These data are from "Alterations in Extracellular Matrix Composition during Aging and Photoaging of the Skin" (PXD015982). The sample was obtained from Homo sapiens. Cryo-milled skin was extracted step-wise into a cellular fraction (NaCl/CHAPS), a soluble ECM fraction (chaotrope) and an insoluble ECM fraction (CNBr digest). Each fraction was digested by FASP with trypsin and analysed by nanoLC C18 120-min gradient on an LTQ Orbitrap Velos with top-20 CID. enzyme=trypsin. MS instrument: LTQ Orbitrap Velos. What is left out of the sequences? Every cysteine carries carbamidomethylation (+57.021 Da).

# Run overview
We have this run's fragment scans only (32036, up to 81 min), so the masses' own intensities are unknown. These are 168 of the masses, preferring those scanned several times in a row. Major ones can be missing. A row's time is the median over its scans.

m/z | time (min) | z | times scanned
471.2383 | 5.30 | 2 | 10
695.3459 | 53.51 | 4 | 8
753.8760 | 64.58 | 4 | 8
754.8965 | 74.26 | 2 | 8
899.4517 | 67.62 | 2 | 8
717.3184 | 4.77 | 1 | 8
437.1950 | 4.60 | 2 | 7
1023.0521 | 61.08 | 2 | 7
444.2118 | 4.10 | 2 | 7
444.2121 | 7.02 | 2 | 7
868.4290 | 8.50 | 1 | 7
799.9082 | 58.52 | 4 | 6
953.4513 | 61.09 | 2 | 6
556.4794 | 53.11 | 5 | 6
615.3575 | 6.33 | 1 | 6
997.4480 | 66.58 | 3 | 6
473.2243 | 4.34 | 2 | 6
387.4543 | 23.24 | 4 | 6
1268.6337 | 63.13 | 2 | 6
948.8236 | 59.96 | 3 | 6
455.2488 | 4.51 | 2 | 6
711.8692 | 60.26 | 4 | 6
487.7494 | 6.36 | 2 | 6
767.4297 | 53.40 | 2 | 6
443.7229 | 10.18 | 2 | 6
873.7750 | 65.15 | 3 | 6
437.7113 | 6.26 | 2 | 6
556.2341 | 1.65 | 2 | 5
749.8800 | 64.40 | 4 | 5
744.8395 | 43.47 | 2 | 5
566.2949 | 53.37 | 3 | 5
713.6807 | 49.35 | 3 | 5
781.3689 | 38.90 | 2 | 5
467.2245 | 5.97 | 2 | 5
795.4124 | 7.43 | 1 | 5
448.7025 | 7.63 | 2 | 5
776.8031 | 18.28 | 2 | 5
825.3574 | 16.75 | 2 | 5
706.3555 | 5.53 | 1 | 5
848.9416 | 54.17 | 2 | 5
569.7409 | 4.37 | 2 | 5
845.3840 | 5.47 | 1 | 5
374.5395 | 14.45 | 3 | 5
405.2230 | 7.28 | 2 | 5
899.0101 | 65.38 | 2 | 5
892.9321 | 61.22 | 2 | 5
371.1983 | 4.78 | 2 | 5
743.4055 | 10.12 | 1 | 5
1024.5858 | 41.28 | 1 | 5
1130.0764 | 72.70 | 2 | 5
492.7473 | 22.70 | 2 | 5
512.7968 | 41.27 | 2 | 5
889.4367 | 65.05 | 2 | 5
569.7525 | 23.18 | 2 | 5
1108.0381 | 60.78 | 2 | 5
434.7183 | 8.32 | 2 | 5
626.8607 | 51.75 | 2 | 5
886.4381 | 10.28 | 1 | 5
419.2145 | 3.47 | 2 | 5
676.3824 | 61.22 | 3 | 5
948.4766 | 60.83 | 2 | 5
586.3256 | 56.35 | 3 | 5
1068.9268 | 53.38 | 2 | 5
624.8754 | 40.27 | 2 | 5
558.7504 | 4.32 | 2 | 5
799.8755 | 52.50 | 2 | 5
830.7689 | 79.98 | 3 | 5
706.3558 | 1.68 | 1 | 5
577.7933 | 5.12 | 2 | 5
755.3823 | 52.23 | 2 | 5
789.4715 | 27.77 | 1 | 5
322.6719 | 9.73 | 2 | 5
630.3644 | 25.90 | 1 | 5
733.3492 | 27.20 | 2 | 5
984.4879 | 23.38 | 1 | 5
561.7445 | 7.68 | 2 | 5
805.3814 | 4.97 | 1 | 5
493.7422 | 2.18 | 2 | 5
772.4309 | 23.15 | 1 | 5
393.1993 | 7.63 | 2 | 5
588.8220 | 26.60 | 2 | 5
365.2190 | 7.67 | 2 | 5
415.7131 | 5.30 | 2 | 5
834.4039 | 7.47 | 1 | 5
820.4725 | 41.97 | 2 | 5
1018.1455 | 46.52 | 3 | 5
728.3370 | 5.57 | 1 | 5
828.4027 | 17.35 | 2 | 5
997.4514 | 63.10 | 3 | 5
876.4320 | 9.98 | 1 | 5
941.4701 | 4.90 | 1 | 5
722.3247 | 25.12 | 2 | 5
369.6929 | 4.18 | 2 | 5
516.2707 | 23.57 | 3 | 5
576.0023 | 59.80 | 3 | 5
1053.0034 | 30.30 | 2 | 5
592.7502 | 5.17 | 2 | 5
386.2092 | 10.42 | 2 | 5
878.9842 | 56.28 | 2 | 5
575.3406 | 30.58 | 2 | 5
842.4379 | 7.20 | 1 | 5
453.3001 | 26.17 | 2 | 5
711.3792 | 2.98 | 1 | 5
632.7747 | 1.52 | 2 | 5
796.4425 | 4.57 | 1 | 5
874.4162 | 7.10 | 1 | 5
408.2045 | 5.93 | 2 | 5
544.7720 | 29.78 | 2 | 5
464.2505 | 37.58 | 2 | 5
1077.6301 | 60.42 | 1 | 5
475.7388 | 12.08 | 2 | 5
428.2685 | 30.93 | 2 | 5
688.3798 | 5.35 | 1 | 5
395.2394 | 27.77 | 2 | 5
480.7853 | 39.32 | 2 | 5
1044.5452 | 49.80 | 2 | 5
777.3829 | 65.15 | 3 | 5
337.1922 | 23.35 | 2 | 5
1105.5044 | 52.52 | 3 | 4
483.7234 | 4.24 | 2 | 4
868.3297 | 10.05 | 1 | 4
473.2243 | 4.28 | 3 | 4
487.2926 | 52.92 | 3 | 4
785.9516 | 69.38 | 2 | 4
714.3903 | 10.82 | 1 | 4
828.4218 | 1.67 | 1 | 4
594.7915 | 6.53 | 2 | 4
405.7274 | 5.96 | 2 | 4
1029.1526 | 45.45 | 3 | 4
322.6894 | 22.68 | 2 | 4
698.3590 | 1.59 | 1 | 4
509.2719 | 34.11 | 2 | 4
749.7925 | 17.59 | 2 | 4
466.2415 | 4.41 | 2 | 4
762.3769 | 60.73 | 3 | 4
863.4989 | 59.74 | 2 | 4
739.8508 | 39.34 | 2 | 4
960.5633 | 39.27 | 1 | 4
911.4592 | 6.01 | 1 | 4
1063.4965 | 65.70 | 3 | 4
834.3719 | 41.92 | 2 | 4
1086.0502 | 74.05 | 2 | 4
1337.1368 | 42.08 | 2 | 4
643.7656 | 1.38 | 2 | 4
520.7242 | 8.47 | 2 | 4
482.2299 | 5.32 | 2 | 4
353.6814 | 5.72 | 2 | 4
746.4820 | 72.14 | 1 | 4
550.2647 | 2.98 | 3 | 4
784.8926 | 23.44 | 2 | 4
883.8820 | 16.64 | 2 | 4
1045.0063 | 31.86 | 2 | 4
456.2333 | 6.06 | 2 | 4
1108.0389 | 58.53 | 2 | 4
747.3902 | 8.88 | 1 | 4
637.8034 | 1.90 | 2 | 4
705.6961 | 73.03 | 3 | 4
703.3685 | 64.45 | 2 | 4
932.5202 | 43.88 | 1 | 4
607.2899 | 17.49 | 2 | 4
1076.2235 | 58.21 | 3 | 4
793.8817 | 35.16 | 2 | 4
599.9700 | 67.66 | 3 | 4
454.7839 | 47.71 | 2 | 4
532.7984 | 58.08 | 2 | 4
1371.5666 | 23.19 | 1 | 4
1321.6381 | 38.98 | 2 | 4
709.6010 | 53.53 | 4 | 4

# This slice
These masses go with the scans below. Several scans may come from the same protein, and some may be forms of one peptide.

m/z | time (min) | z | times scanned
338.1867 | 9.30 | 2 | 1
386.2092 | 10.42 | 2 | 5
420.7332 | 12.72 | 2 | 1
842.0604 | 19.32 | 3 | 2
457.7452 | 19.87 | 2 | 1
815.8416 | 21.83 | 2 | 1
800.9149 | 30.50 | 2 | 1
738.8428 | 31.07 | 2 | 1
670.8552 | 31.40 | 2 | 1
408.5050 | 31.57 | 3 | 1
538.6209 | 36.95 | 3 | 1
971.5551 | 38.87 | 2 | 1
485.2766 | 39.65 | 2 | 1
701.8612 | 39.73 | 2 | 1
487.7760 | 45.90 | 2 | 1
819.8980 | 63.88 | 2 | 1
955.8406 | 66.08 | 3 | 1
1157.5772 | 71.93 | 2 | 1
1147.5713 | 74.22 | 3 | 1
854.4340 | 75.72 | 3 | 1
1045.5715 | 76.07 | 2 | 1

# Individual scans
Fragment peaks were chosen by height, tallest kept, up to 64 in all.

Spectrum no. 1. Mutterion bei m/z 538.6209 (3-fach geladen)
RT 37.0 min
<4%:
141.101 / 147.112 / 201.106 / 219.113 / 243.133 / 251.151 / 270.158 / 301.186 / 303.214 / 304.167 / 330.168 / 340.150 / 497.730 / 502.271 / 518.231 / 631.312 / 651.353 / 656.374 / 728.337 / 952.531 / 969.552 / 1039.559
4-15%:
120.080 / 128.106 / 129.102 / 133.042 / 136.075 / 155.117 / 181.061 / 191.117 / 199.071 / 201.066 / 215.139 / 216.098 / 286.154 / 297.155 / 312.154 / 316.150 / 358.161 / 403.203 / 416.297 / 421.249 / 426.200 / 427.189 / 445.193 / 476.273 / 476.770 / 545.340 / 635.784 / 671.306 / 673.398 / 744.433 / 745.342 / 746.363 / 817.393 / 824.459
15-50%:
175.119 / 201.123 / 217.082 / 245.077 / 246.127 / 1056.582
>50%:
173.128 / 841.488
Peak labels: y1 175.12 | y2 303.21 | y3 416.30 | y4 545.34 | y5 673.40 | y6 744.43 | y7 841.49 | y7++ 421.25 | y8 969.55 | y9 1056.58 | b2 201.12 | b3 316.15 | b4 445.19 | y5-NH3 656.37 | y7-NH3 824.46 | y8-H2O++ 476.27 | y9-NH3 1039.56 | a2 173.13 | internal-EI-CO 215.14 | internal-SQ 216.10 | internal-DE-CO 217.08 | internal-EI 243.13 | internal-DE 245.08 | internal-QPA 297.16 | internal-EIS-H2O 312.15 | internal-EIS 330.17 | internal-LDE-H2O 340.15 | internal-LDE 358.16 | internal-PAQE 426.20
Sequence: SLDEISQPAQELKR
How sure: 0.99
From: Collagen alpha-3(VI) chain (COL6A3, P12111)

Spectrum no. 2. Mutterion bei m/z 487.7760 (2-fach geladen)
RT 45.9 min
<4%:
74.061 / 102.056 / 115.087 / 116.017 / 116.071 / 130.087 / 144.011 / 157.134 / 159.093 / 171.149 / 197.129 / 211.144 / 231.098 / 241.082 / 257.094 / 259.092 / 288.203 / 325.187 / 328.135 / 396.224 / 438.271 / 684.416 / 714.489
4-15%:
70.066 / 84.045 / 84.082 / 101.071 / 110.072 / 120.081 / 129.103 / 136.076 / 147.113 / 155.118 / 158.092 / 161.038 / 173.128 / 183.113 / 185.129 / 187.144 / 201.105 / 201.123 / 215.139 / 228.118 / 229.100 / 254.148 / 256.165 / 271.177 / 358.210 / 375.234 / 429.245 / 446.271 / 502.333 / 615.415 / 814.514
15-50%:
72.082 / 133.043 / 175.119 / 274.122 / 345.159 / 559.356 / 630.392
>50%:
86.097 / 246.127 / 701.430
Peak labels: y1 175.12 | y2 288.20 | y3 375.23 | y4 446.27 | y5 559.36 | y6 630.39 | y7 701.43 | y8 814.51 | b2 274.12 | b3 345.16 | y1-NH3 158.09 | y2-NH3 271.18 | y3-NH3 358.21 | y4-NH3 429.25 | a1 133.04 | a2 246.13 | internal-LA-CO 157.13 | internal-SL-CO 173.13 | internal-SL-H2O 183.11 | internal-LA 185.13 | internal-SL 201.12 | internal-LAA 256.17 | Imm-L/I 86.10
Sequence: CLAALASLR
How sure: 0.99
From: Interleukin enhancer-binding factor 3 (ILF3, Q12906)

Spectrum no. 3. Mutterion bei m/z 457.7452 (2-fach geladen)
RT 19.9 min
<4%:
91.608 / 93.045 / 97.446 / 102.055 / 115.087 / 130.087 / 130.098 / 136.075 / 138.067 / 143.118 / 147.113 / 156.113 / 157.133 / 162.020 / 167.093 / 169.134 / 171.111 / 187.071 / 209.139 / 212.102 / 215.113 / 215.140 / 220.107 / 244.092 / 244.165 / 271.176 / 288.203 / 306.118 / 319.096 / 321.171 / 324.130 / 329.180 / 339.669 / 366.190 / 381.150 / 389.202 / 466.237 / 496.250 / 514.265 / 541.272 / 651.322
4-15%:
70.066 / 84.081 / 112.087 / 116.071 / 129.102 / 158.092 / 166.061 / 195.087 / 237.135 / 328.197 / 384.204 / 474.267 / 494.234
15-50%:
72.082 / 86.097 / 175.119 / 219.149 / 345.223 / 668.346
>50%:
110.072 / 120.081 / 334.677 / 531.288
Peak labels: y1 175.12 | y2 288.20 | y3 345.22 | y4 474.27 | y5 531.29 | y6 668.35 | y6++ 334.68 | b3 384.20 | y1-NH3 158.09 | y2-NH3 271.18 | y3-NH3 328.20 | y5-NH3 514.27 | y6-NH3 651.32 | b3-H2O 366.19 | a2 219.15 | internal-GL-CO 143.12 | internal-HG-CO 167.09 | internal-GL 171.11 | internal-GE 187.07 | internal-HG 195.09 | internal-VH-CO 209.14 | internal-VH 237.14 | internal-GEG 244.09 | internal-HGE-H2O 306.12 | internal-HGE 324.13 | internal-HGEG 381.15 | Imm-V 72.08 | Imm-L/I 86.10 | Imm-E 102.06 | Imm-H 110.07 | Imm-R-NH3 112.09 | Imm-F 120.08
Sequence: FVHGEGLR
How sure: 0.99
From: Translocator protein (TSPO, P30536)

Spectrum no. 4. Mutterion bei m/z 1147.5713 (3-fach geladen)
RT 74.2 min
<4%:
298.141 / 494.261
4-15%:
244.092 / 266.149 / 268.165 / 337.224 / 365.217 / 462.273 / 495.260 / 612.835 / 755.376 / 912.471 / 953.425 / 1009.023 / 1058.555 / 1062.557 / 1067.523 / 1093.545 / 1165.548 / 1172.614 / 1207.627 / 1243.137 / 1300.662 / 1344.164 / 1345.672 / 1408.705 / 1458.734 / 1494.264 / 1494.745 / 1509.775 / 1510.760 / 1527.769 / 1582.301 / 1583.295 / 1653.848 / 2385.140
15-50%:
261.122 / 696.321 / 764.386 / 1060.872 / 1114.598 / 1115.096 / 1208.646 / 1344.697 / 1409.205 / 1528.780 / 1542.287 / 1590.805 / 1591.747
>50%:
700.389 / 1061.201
Peak labels: y6 700.39 | y8 912.47 | y11++ 612.84 | y14 1527.77 | y14++ 764.39 | y20++ 1114.60 | y22++ 1207.63 | y23++ 1243.14 | y24++ 1300.66 | y25++ 1344.16 | y26++ 1408.71 | y29++ 1542.29 | y30++ 1590.81 | y30+++ 1060.87 | b2 261.12 | y14-H2O 1509.78 | y14-NH3 1510.76 | y14-H2O++ 755.38 | y30-NH3++ 1582.30 | internal-PPA 266.15 | internal-PAV 268.17 | internal-PPAV 365.22 | internal-PPPAV 462.27 | internal-PPAVE 494.26 | y30+++ 13C 1061.20 | y20++ 13C 1115.10 | y14 13C 1528.78
Sequence: YPPPAVESDAADIVFLIDSSEGVRPDGFAHIR
How sure: 0.90
From: Collagen alpha-3(VI) chain (COL6A3, P12111)

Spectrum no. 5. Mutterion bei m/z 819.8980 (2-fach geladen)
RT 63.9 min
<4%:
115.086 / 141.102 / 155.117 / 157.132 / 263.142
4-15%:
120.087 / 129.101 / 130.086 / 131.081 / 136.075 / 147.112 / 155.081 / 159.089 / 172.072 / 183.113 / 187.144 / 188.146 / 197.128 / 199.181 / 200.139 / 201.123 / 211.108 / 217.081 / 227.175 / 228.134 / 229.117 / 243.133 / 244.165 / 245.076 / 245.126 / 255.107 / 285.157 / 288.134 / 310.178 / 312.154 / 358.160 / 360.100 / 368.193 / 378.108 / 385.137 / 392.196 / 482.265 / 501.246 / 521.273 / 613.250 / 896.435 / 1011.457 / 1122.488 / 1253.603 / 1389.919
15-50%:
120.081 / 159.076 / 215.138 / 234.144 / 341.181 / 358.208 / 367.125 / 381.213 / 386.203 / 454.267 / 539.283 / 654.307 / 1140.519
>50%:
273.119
Peak labels: y1 147.11 | y2 234.14 | y3 381.21 | y4 482.27 | y5 539.28 | y6 654.31 | y8 896.44 | y9 1011.46 | y10 1140.52 | y11 1253.60 | b2 159.08 | b3 273.12 | b4 386.20 | y1-H2O 129.10 | y1-NH3 130.09 | y5-H2O 521.27 | y10-H2O 1122.49 | b3-H2O 255.11 | b4-H2O 368.19 | a2 131.08 | a3 245.13 | a4 358.21 | internal-GN 172.07 | internal-LI-CO 199.18 | internal-NL-CO 200.14 | internal-DI-CO 201.12 | internal-IE-CO 215.14 | internal-ED-CO 217.08 | internal-LI 227.18 | internal-NL 228.13 | internal-DI 229.12 | internal-IE 243.13 | internal-ED 245.08 | internal-GNL 285.16 | internal-IED 358.16 | Imm-F 120.08
Sequence: TGNLIEDIEDGTFSK
How sure: 0.99
From: Mimecan (OGN, P20774)

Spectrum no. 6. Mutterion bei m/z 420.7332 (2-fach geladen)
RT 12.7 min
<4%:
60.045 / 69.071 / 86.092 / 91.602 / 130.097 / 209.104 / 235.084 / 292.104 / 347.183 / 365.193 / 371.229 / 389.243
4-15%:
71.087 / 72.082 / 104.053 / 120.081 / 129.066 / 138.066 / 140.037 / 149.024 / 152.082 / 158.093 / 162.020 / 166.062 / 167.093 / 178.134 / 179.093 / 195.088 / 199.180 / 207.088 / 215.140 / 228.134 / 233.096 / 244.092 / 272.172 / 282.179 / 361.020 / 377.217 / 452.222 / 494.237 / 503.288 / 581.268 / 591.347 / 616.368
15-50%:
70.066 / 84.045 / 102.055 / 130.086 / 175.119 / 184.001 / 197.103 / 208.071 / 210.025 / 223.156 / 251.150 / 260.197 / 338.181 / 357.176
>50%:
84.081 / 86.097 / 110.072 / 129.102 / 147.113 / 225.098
Peak labels: y1 147.11 | y2 260.20 | y3 389.24 | y4 503.29 | y5 616.37 | y6++ 377.22 | b2 225.10 | b3 338.18 | b4 452.22 | b5 581.27 | y1-H2O 129.10 | y1-NH3 130.09 | y3-H2O 371.23 | b2-H2O 207.09 | a1 60.05 | a2 197.10 | internal-HL-CO 223.16 | internal-LN 228.13 | internal-NE 244.09 | internal-HL 251.15 | internal-LNE 357.18 | internal-HLN 365.19 | internal-HLNE 494.24 | Imm-E-H2O 84.05 | Imm-K-NH3 84.08 | Imm-L/I 86.10 | Imm-E 102.06 | Imm-H 110.07
Sequence: SHLNEIK
How sure: 0.99
From: Mast cell carboxypeptidase A (CPA3, P15088)

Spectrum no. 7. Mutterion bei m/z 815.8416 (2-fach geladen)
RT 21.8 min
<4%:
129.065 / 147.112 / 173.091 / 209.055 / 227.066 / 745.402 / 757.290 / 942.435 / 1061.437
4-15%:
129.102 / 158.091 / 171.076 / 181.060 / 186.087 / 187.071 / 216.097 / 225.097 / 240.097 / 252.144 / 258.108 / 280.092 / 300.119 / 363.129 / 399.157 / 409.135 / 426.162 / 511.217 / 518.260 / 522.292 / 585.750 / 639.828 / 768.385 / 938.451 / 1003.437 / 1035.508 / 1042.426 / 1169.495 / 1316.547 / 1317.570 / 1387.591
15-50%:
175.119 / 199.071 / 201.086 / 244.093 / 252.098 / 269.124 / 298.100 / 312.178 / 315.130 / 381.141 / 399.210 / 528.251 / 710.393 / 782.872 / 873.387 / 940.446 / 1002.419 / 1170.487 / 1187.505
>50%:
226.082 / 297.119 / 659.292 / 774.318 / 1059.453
Peak labels: y1 175.12 | y2 312.18 | y3 399.21 | y4 528.25 | y5 659.29 | y6 774.32 | y7 873.39 | y8 1002.42 | y9 1059.45 | y10 1187.51 | y11 1316.55 | y12 1387.59 | b2 244.09 | b3 315.13 | y1-NH3 158.09 | y6-NH3 757.29 | y9-NH3 1042.43 | y10-H2O 1169.50 | y10-NH3 1170.49 | y10-NH3++ 585.75 | b2-H2O 226.08 | b2-NH3 227.07 | b3-H2O 297.12 | b3-NH3 298.10 | b4-H2O 426.16 | a2 216.10 | internal-AE-CO 173.09 | internal-NA 186.09 | internal-GE 187.07 | internal-AE 201.09 | internal-SH 225.10 | internal-EQ-H2O 240.10 | internal-EQ 258.11
Sequence: ENAEQGEVDMESHR
How sure: 0.99
From: CD99 antigen (CD99, P14209)

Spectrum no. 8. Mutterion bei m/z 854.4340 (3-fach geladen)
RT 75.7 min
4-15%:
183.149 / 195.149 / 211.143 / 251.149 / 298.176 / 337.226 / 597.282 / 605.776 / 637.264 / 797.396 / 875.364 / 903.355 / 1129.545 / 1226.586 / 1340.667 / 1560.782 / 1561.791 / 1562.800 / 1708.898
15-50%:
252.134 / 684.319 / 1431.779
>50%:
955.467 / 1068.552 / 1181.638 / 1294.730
Peak labels: y4 597.28 | y5 684.32 | y6 797.40 | y8 955.47 | y9 1068.55 | y10 1181.64 | y11 1294.73 | y12 1431.78 | b3 252.13 | internal-PL-CO 183.15 | internal-PL 211.14 | internal-HL 251.15 | internal-PLS 298.18
Sequence: GPPLSTWDFEHLLLTGLSCVYR
How sure: 0.90
From: Protein FAM180B (FAM180B, Q6P0A1)

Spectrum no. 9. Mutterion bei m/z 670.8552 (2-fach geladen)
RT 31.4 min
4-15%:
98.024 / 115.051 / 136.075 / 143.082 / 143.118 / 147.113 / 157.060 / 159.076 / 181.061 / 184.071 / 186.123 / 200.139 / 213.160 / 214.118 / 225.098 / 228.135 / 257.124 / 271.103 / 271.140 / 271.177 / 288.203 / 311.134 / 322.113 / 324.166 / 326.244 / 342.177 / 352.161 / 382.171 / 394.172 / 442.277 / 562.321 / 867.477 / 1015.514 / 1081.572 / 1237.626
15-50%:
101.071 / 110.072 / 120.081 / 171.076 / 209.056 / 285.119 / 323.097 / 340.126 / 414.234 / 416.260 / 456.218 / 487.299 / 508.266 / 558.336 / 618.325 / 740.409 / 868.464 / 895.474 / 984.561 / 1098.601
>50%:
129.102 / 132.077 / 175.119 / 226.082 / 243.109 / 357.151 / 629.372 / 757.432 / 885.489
Peak labels: y1 175.12 | y2 288.20 | y4 416.26 | y5 487.30 | y6 558.34 | y7 629.37 | y8 757.43 | y9 885.49 | y10 984.56 | y11 1098.60 | b2 243.11 | b3 357.15 | b4 456.22 | y2-NH3 271.18 | y8-NH3 740.41 | y9-NH3 868.46 | y11-NH3 1081.57 | b2-H2O 225.10 | b2-NH3 226.08 | b3-NH3 340.13 | internal-AA 143.08 | internal-NV-CO 186.12 | internal-VQ-CO 200.14 | internal-NV 214.12 | internal-VQ 228.14 | internal-QQ 257.12 | internal-QAA 271.14 | internal-QNV 342.18 | Imm-Q 101.07
Sequence: NQNVQQAAAGALR
How sure: 0.99
From: Plakophilin-1 (PKP1, Q13835)

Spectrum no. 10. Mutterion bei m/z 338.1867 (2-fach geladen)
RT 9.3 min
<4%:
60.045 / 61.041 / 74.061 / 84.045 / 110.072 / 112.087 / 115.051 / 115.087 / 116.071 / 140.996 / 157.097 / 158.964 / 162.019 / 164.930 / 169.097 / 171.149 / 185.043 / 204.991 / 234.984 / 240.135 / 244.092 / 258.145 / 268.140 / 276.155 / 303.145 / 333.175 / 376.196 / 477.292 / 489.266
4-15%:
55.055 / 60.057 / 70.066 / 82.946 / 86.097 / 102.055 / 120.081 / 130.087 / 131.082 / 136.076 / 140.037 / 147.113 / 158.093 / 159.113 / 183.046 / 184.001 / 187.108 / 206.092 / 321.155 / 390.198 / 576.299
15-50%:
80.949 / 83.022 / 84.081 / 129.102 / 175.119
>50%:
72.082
Peak labels: y1 147.11 | y2 276.16 | y3 333.18 | y4 390.20 | y5 489.27 | y6 576.30 | b2 187.11 | y1-H2O 129.10 | y1-NH3 130.09 | y2-H2O 258.15 | b2-H2O 169.10 | a2 159.11 | internal-GGE 244.09 | Imm-S 60.05 | Imm-V 72.08 | Imm-E-H2O 84.05 | Imm-K-NH3 84.08 | Imm-E 102.06
Sequence: VSVGGEK
How sure: 0.99
From: Complement factor B (CFB, P00751)

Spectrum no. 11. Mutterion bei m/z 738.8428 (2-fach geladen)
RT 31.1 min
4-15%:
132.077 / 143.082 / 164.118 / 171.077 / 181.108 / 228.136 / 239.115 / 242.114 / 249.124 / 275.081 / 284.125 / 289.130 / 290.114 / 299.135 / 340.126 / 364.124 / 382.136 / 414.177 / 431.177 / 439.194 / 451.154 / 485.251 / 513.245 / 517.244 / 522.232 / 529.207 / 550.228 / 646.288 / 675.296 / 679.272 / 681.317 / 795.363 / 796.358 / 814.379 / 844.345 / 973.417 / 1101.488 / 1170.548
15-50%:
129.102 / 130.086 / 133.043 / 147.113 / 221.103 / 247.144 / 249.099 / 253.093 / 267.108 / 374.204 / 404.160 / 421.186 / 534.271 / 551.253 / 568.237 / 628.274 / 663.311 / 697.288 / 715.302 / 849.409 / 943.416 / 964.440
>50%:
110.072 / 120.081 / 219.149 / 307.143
Peak labels: y1 147.11 | y2 307.14 | y3 421.19 | y4 534.27 | y5 663.31 | y7 849.41 | y8 964.44 | y9++ 551.25 | b2 247.14 | b4 513.25 | b5 628.27 | b6 715.30 | b7 814.38 | b8 943.42 | b10 1170.55 | y1-H2O 129.10 | y1-NH3 130.09 | y2-H2O 289.13 | y2-NH3 290.11 | y3-NH3 404.16 | y4-NH3 517.24 | y5-NH3 646.29 | b6-H2O 697.29 | b7-H2O 796.36 | a2 219.15 | a4 485.25 | internal-LN 228.14 | internal-EH-CO 239.12 | internal-EH-H2O 249.10 | internal-HD 253.09 | internal-EH 267.11 | internal-NC 275.08 | internal-HDS 340.13 | internal-EHD-H2O 364.12 | internal-EHD 382.14 | internal-FEH 414.18 | internal-DSVE 431.18 | internal-HDSV 439.19 | internal-FEHD 529.21 | Imm-H 110.07 | Imm-F 120.08 | Imm-C(cam) 133.04
Sequence: VFEHDSVELNCK
How sure: 0.99
From: S-formylglutathione hydrolase (ESD, P10768)

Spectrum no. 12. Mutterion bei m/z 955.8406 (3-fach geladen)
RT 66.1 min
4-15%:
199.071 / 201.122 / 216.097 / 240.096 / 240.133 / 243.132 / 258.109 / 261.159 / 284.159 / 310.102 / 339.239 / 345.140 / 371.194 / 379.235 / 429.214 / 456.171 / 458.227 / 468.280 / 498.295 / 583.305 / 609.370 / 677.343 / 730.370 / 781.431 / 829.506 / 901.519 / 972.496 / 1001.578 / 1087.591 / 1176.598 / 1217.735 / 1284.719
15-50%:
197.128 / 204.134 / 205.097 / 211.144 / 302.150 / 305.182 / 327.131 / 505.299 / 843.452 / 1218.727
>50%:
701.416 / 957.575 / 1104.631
Peak labels: y2 204.13 | y3 305.18 | y5 505.30 | y7 701.42 | y8 829.51 | y10 957.58 | y11 1104.63 | y12 1217.74 | y12++ 609.37 | y15++ 781.43 | b2 205.10 | b3 302.15 | b10 1176.60 | y4-NH3++ 201.12 | internal-PV 197.13 | internal-PI 211.14 | internal-QS 216.10 | internal-EQ-H2O 240.10 | internal-LE 243.13 | internal-EQ 258.11 | internal-FL 261.16 | internal-PVS 284.16 | internal-EQS-H2O 327.13 | internal-PIK 339.24 | internal-EQS 345.14 | internal-LEQ 371.19 | internal-LEQS 458.23 | internal-PIKE 468.28 | internal-PVSLT 498.30 | internal-PIKED 583.31
Sequence: GFPIKEDFLEQSEQLFGAKPVSLTGK
How sure: 0.90
From: Alpha-2-antiplasmin (SERPINF2, P08697)

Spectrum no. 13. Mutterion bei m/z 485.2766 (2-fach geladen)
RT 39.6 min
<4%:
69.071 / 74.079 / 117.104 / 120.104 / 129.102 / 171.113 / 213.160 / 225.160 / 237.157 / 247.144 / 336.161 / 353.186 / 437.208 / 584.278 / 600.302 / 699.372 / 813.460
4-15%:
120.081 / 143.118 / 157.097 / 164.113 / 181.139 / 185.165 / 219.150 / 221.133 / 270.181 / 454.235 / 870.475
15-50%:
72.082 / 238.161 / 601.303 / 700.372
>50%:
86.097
Peak labels: y1 181.14 | y2 238.16 | y3 353.19 | y4 454.24 | y5 601.30 | y6 700.37 | y7 813.46 | y8 870.48 | b2 157.10 | b3 270.18 | y1-NH3 164.11 | y2-NH3 221.13 | y3-NH3 336.16 | y4-NH3 437.21 | y5-NH3 584.28 | a2 129.10 | internal-GI-CO 143.12 | internal-GI 171.11 | internal-IV-CO 185.17 | internal-IV 213.16 | internal-VF-CO 219.15 | internal-VF 247.14 | Imm-V 72.08 | Imm-L/I 86.10 | Imm-F 120.08
Sequence: VGIVFTDGR(+6)
How sure: 0.50
Competing matches: VGLVFTDGR(+6), 0.50
From: Matrilin-4 (MATN4, O95460) (or a close relative)

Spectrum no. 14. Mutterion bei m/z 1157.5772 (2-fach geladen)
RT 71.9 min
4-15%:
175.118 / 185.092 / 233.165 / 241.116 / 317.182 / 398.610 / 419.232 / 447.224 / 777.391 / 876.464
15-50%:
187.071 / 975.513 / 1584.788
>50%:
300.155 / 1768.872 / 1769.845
Peak labels: y1 175.12 | y6 777.39 | y7 876.46 | y8 975.51 | y13 1584.79 | y15 1768.87 | b2 187.07 | b3 300.16 | b4 447.22 | a4 419.23 | internal-PS 185.09
Sequence: GELFVPSPSYFDVVYLNPDR
How sure: 0.90
From: Platelet-derived growth factor receptor-like protein (PDGFRL, Q15198)

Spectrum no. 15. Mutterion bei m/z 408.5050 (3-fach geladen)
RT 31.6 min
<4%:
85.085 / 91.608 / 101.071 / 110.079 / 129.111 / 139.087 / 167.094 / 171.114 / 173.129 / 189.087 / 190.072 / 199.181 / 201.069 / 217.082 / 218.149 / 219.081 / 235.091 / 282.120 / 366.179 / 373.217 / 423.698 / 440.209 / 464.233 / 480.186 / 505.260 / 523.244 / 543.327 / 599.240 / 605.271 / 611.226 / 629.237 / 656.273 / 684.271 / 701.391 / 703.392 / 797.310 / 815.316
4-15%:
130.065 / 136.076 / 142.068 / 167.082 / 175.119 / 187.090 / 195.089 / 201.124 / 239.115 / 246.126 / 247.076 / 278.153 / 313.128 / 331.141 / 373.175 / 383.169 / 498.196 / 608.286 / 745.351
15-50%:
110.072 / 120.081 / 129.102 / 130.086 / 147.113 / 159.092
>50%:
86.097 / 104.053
Peak labels: y1 147.11 | y2 278.15 | y3 464.23 | y5 608.29 | y6 745.35 | y6++ 373.18 | y7++ 423.70 | y1-H2O 129.10 | y1-NH3 130.09 | a2 235.09 | internal-HG-CO 167.09 | internal-DT-CO 189.09 | internal-HG 195.09 | internal-DT 217.08 | internal-MD-CO 219.08 | internal-TH 239.12 | internal-MD 247.08 | internal-HGS 282.12 | internal-GSW-H2O 313.13 | internal-GSW 331.14 | internal-THGS 383.17 | Imm-M 104.05 | Imm-H 110.07 | Imm-W 159.09
Sequence: MMDTHGSWMK
How sure: 0.98
From: Olfactomedin-like protein 1 (OLFML1, Q6UWY5)

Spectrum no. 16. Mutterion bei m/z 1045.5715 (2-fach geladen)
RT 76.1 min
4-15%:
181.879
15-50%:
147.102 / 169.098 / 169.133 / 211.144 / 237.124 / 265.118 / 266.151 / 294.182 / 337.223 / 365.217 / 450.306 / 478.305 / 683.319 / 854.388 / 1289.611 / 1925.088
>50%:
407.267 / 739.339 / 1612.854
Peak labels: y5 739.34 | y11 1289.61 | y14 1612.85 | b2 169.10 | b3 266.15 | b4 365.22 | b5 478.31 | a4 337.22 | a5 450.31 | internal-LP 211.14 | internal-PPV 294.18 | internal-PPVL 407.27
Sequence: APPVLPLLGPLAPDAWFCR
How sure: 0.90
From: Polyunsaturated fatty acid lipoxygenase ALOX15B (ALOX15B, O15296)

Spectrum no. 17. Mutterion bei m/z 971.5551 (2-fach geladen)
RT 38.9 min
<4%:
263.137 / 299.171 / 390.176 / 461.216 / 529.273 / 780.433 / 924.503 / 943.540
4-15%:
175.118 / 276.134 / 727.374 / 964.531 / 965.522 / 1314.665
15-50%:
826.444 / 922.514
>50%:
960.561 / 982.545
Peak labels: none made
Sequence: no reliable match

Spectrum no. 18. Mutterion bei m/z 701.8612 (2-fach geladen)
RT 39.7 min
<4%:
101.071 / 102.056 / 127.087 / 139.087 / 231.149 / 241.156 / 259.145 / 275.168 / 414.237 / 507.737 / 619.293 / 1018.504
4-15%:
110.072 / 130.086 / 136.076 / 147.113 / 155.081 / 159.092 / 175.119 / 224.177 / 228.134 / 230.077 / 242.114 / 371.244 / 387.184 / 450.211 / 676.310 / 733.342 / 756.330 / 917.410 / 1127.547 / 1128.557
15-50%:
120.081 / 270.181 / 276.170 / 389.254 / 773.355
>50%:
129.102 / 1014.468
Peak labels: y1 175.12 | y4 450.21 | y6 676.31 | y7 773.36 | y7++ 387.18 | y9 917.41 | y10 1014.47 | y10++ 507.74 | y11 1127.55 | b2 276.17 | b3 389.25 | y7-NH3 756.33 | b2-NH3 259.15 | b3-H2O 371.24 | internal-PG-CO 127.09 | internal-PG 155.08 | internal-PGS 242.11 | Imm-E 102.06 | Imm-F 120.08 | y11 13C 1128.56
Sequence: FKIPGSPPESMGR
How sure: 0.99
From: Rab GDP dissociation inhibitor beta (GDI2, P50395)

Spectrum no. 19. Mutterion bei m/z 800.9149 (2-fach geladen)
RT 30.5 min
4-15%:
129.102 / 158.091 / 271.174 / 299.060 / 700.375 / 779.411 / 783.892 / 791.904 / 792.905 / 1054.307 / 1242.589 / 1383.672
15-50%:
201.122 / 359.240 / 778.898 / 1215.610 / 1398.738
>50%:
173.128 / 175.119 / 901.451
Peak labels: y1 175.12 | y3 359.24 | y9 901.45 | b2 201.12 | b7 700.38 | b13 1242.59 | y1-NH3 158.09 | y2-NH3 271.17 | y14-NH3 1383.67 | b8-H2O 779.41 | a2 173.13 | precursor-H2O++ 791.90
Sequence: SIGTANRPMGAGEALR
How sure: 0.90
From: Interleukin enhancer-binding factor 3 (ILF3, Q12906)

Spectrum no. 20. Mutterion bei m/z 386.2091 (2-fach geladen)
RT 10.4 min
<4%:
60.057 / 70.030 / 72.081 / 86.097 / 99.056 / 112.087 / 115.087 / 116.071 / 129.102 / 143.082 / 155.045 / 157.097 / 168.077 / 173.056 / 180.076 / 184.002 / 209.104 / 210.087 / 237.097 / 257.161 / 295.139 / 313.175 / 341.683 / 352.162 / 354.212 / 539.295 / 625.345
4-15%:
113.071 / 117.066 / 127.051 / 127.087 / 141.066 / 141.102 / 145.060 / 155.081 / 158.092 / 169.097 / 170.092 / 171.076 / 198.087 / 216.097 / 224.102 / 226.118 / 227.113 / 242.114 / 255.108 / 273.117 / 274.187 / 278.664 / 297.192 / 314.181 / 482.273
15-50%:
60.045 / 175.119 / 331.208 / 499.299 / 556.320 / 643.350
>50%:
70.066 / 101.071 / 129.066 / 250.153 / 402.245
Peak labels: y1 175.12 | y2 274.19 | y3 331.21 | y4 402.25 | y5 499.30 | y5++ 250.15 | y6 556.32 | y6++ 278.66 | y7 643.35 | b2 129.07 | b3 216.10 | b4 273.12 | y1-NH3 158.09 | y2-NH3 257.16 | y3-NH3 314.18 | y5-NH3 482.27 | y6-NH3 539.30 | y7-H2O 625.35 | y7-H2O++ 313.18 | b3-H2O 198.09 | b4-H2O 255.11 | b5-H2O 352.16 | a2 101.07 | internal-SG-CO 117.07 | internal-SG-H2O 127.05 | internal-GP-CO 127.09 | internal-GV-CO 129.10 | internal-PA-CO 141.10 | internal-SG 145.06 | internal-GP 155.08 | internal-GV 157.10 | internal-PA 169.10 | internal-SGP-H2O 224.10 | internal-GPA 226.12 | internal-SGP 242.11 | Imm-S 60.05 | Imm-P 70.07 | Imm-V 72.08 | Imm-R-NH3 112.09
Sequence: GASGPAGVR
How sure: 0.99
From: Collagen alpha-2(I) chain (COL1A2, P08123)

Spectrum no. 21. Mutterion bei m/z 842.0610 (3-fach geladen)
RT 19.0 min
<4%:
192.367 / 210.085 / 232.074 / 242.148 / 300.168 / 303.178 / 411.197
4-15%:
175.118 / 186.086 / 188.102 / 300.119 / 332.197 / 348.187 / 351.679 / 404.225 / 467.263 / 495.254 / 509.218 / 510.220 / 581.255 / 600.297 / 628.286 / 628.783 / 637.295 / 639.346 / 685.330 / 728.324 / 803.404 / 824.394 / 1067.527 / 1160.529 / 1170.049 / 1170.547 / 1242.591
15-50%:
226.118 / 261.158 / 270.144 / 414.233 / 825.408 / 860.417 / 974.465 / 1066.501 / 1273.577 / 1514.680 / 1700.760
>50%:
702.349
Peak labels: none made
Sequence: not identified

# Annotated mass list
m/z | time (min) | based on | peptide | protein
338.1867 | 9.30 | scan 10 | VSVGGEK | CFB
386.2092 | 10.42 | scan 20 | GASGPAGVR | COL1A2
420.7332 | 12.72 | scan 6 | SHLNEIK | CPA3
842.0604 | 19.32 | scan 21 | not assigned | -
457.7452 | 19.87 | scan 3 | FVHGEGLR | TSPO
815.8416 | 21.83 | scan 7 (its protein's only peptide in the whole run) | ENAEQGEVDMESHR | CD99 (rests on one peptide)
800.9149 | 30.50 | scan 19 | SIGTANRPMGAGEALR | ILF3
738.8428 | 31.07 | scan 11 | VFEHDSVELNCK | ESD
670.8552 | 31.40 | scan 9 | NQNVQQAAAGALR | PKP1
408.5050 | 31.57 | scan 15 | MMDTHGSWMK | OLFML1
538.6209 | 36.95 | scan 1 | SLDEISQPAQELKR | COL6A3
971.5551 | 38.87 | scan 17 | not assigned | -
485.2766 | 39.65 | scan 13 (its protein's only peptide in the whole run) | VGIVFTDGR(+6) (I or L uncertain) | MATN4 (or a close relative) (rests on one peptide)
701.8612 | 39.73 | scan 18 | FKIPGSPPESMGR | GDI2
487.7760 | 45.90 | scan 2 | CLAALASLR | ILF3
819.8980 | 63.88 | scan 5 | TGNLIEDIEDGTFSK | OGN
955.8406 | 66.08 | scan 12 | GFPIKEDFLEQSEQLFGAKPVSLTGK | SERPINF2
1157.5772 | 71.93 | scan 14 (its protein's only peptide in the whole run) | GELFVPSPSYFDVVYLNPDR | PDGFRL (rests on one peptide)
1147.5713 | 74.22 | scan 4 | YPPPAVESDAADIVFLIDSSEGVRPDGFAHIR | COL6A3
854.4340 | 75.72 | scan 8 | GPPLSTWDFEHLLLTGLSCVYR | FAM180B
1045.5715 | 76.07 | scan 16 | APPVLPLLGPLAPDAWFCR | ALOX15B

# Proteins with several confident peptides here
- Scans 1 and 4: 2 peptides of Collagen alpha-3(VI) chain (COL6A3, P12111). These scans cover residues 561-574 and 1425-1456 of its 3177 residues.
- Scans 2 and 19: 2 peptides of Interleukin enhancer-binding factor 3 (ILF3, Q12906). These scans cover residues 203-211 and 258-273 of its 894 residues.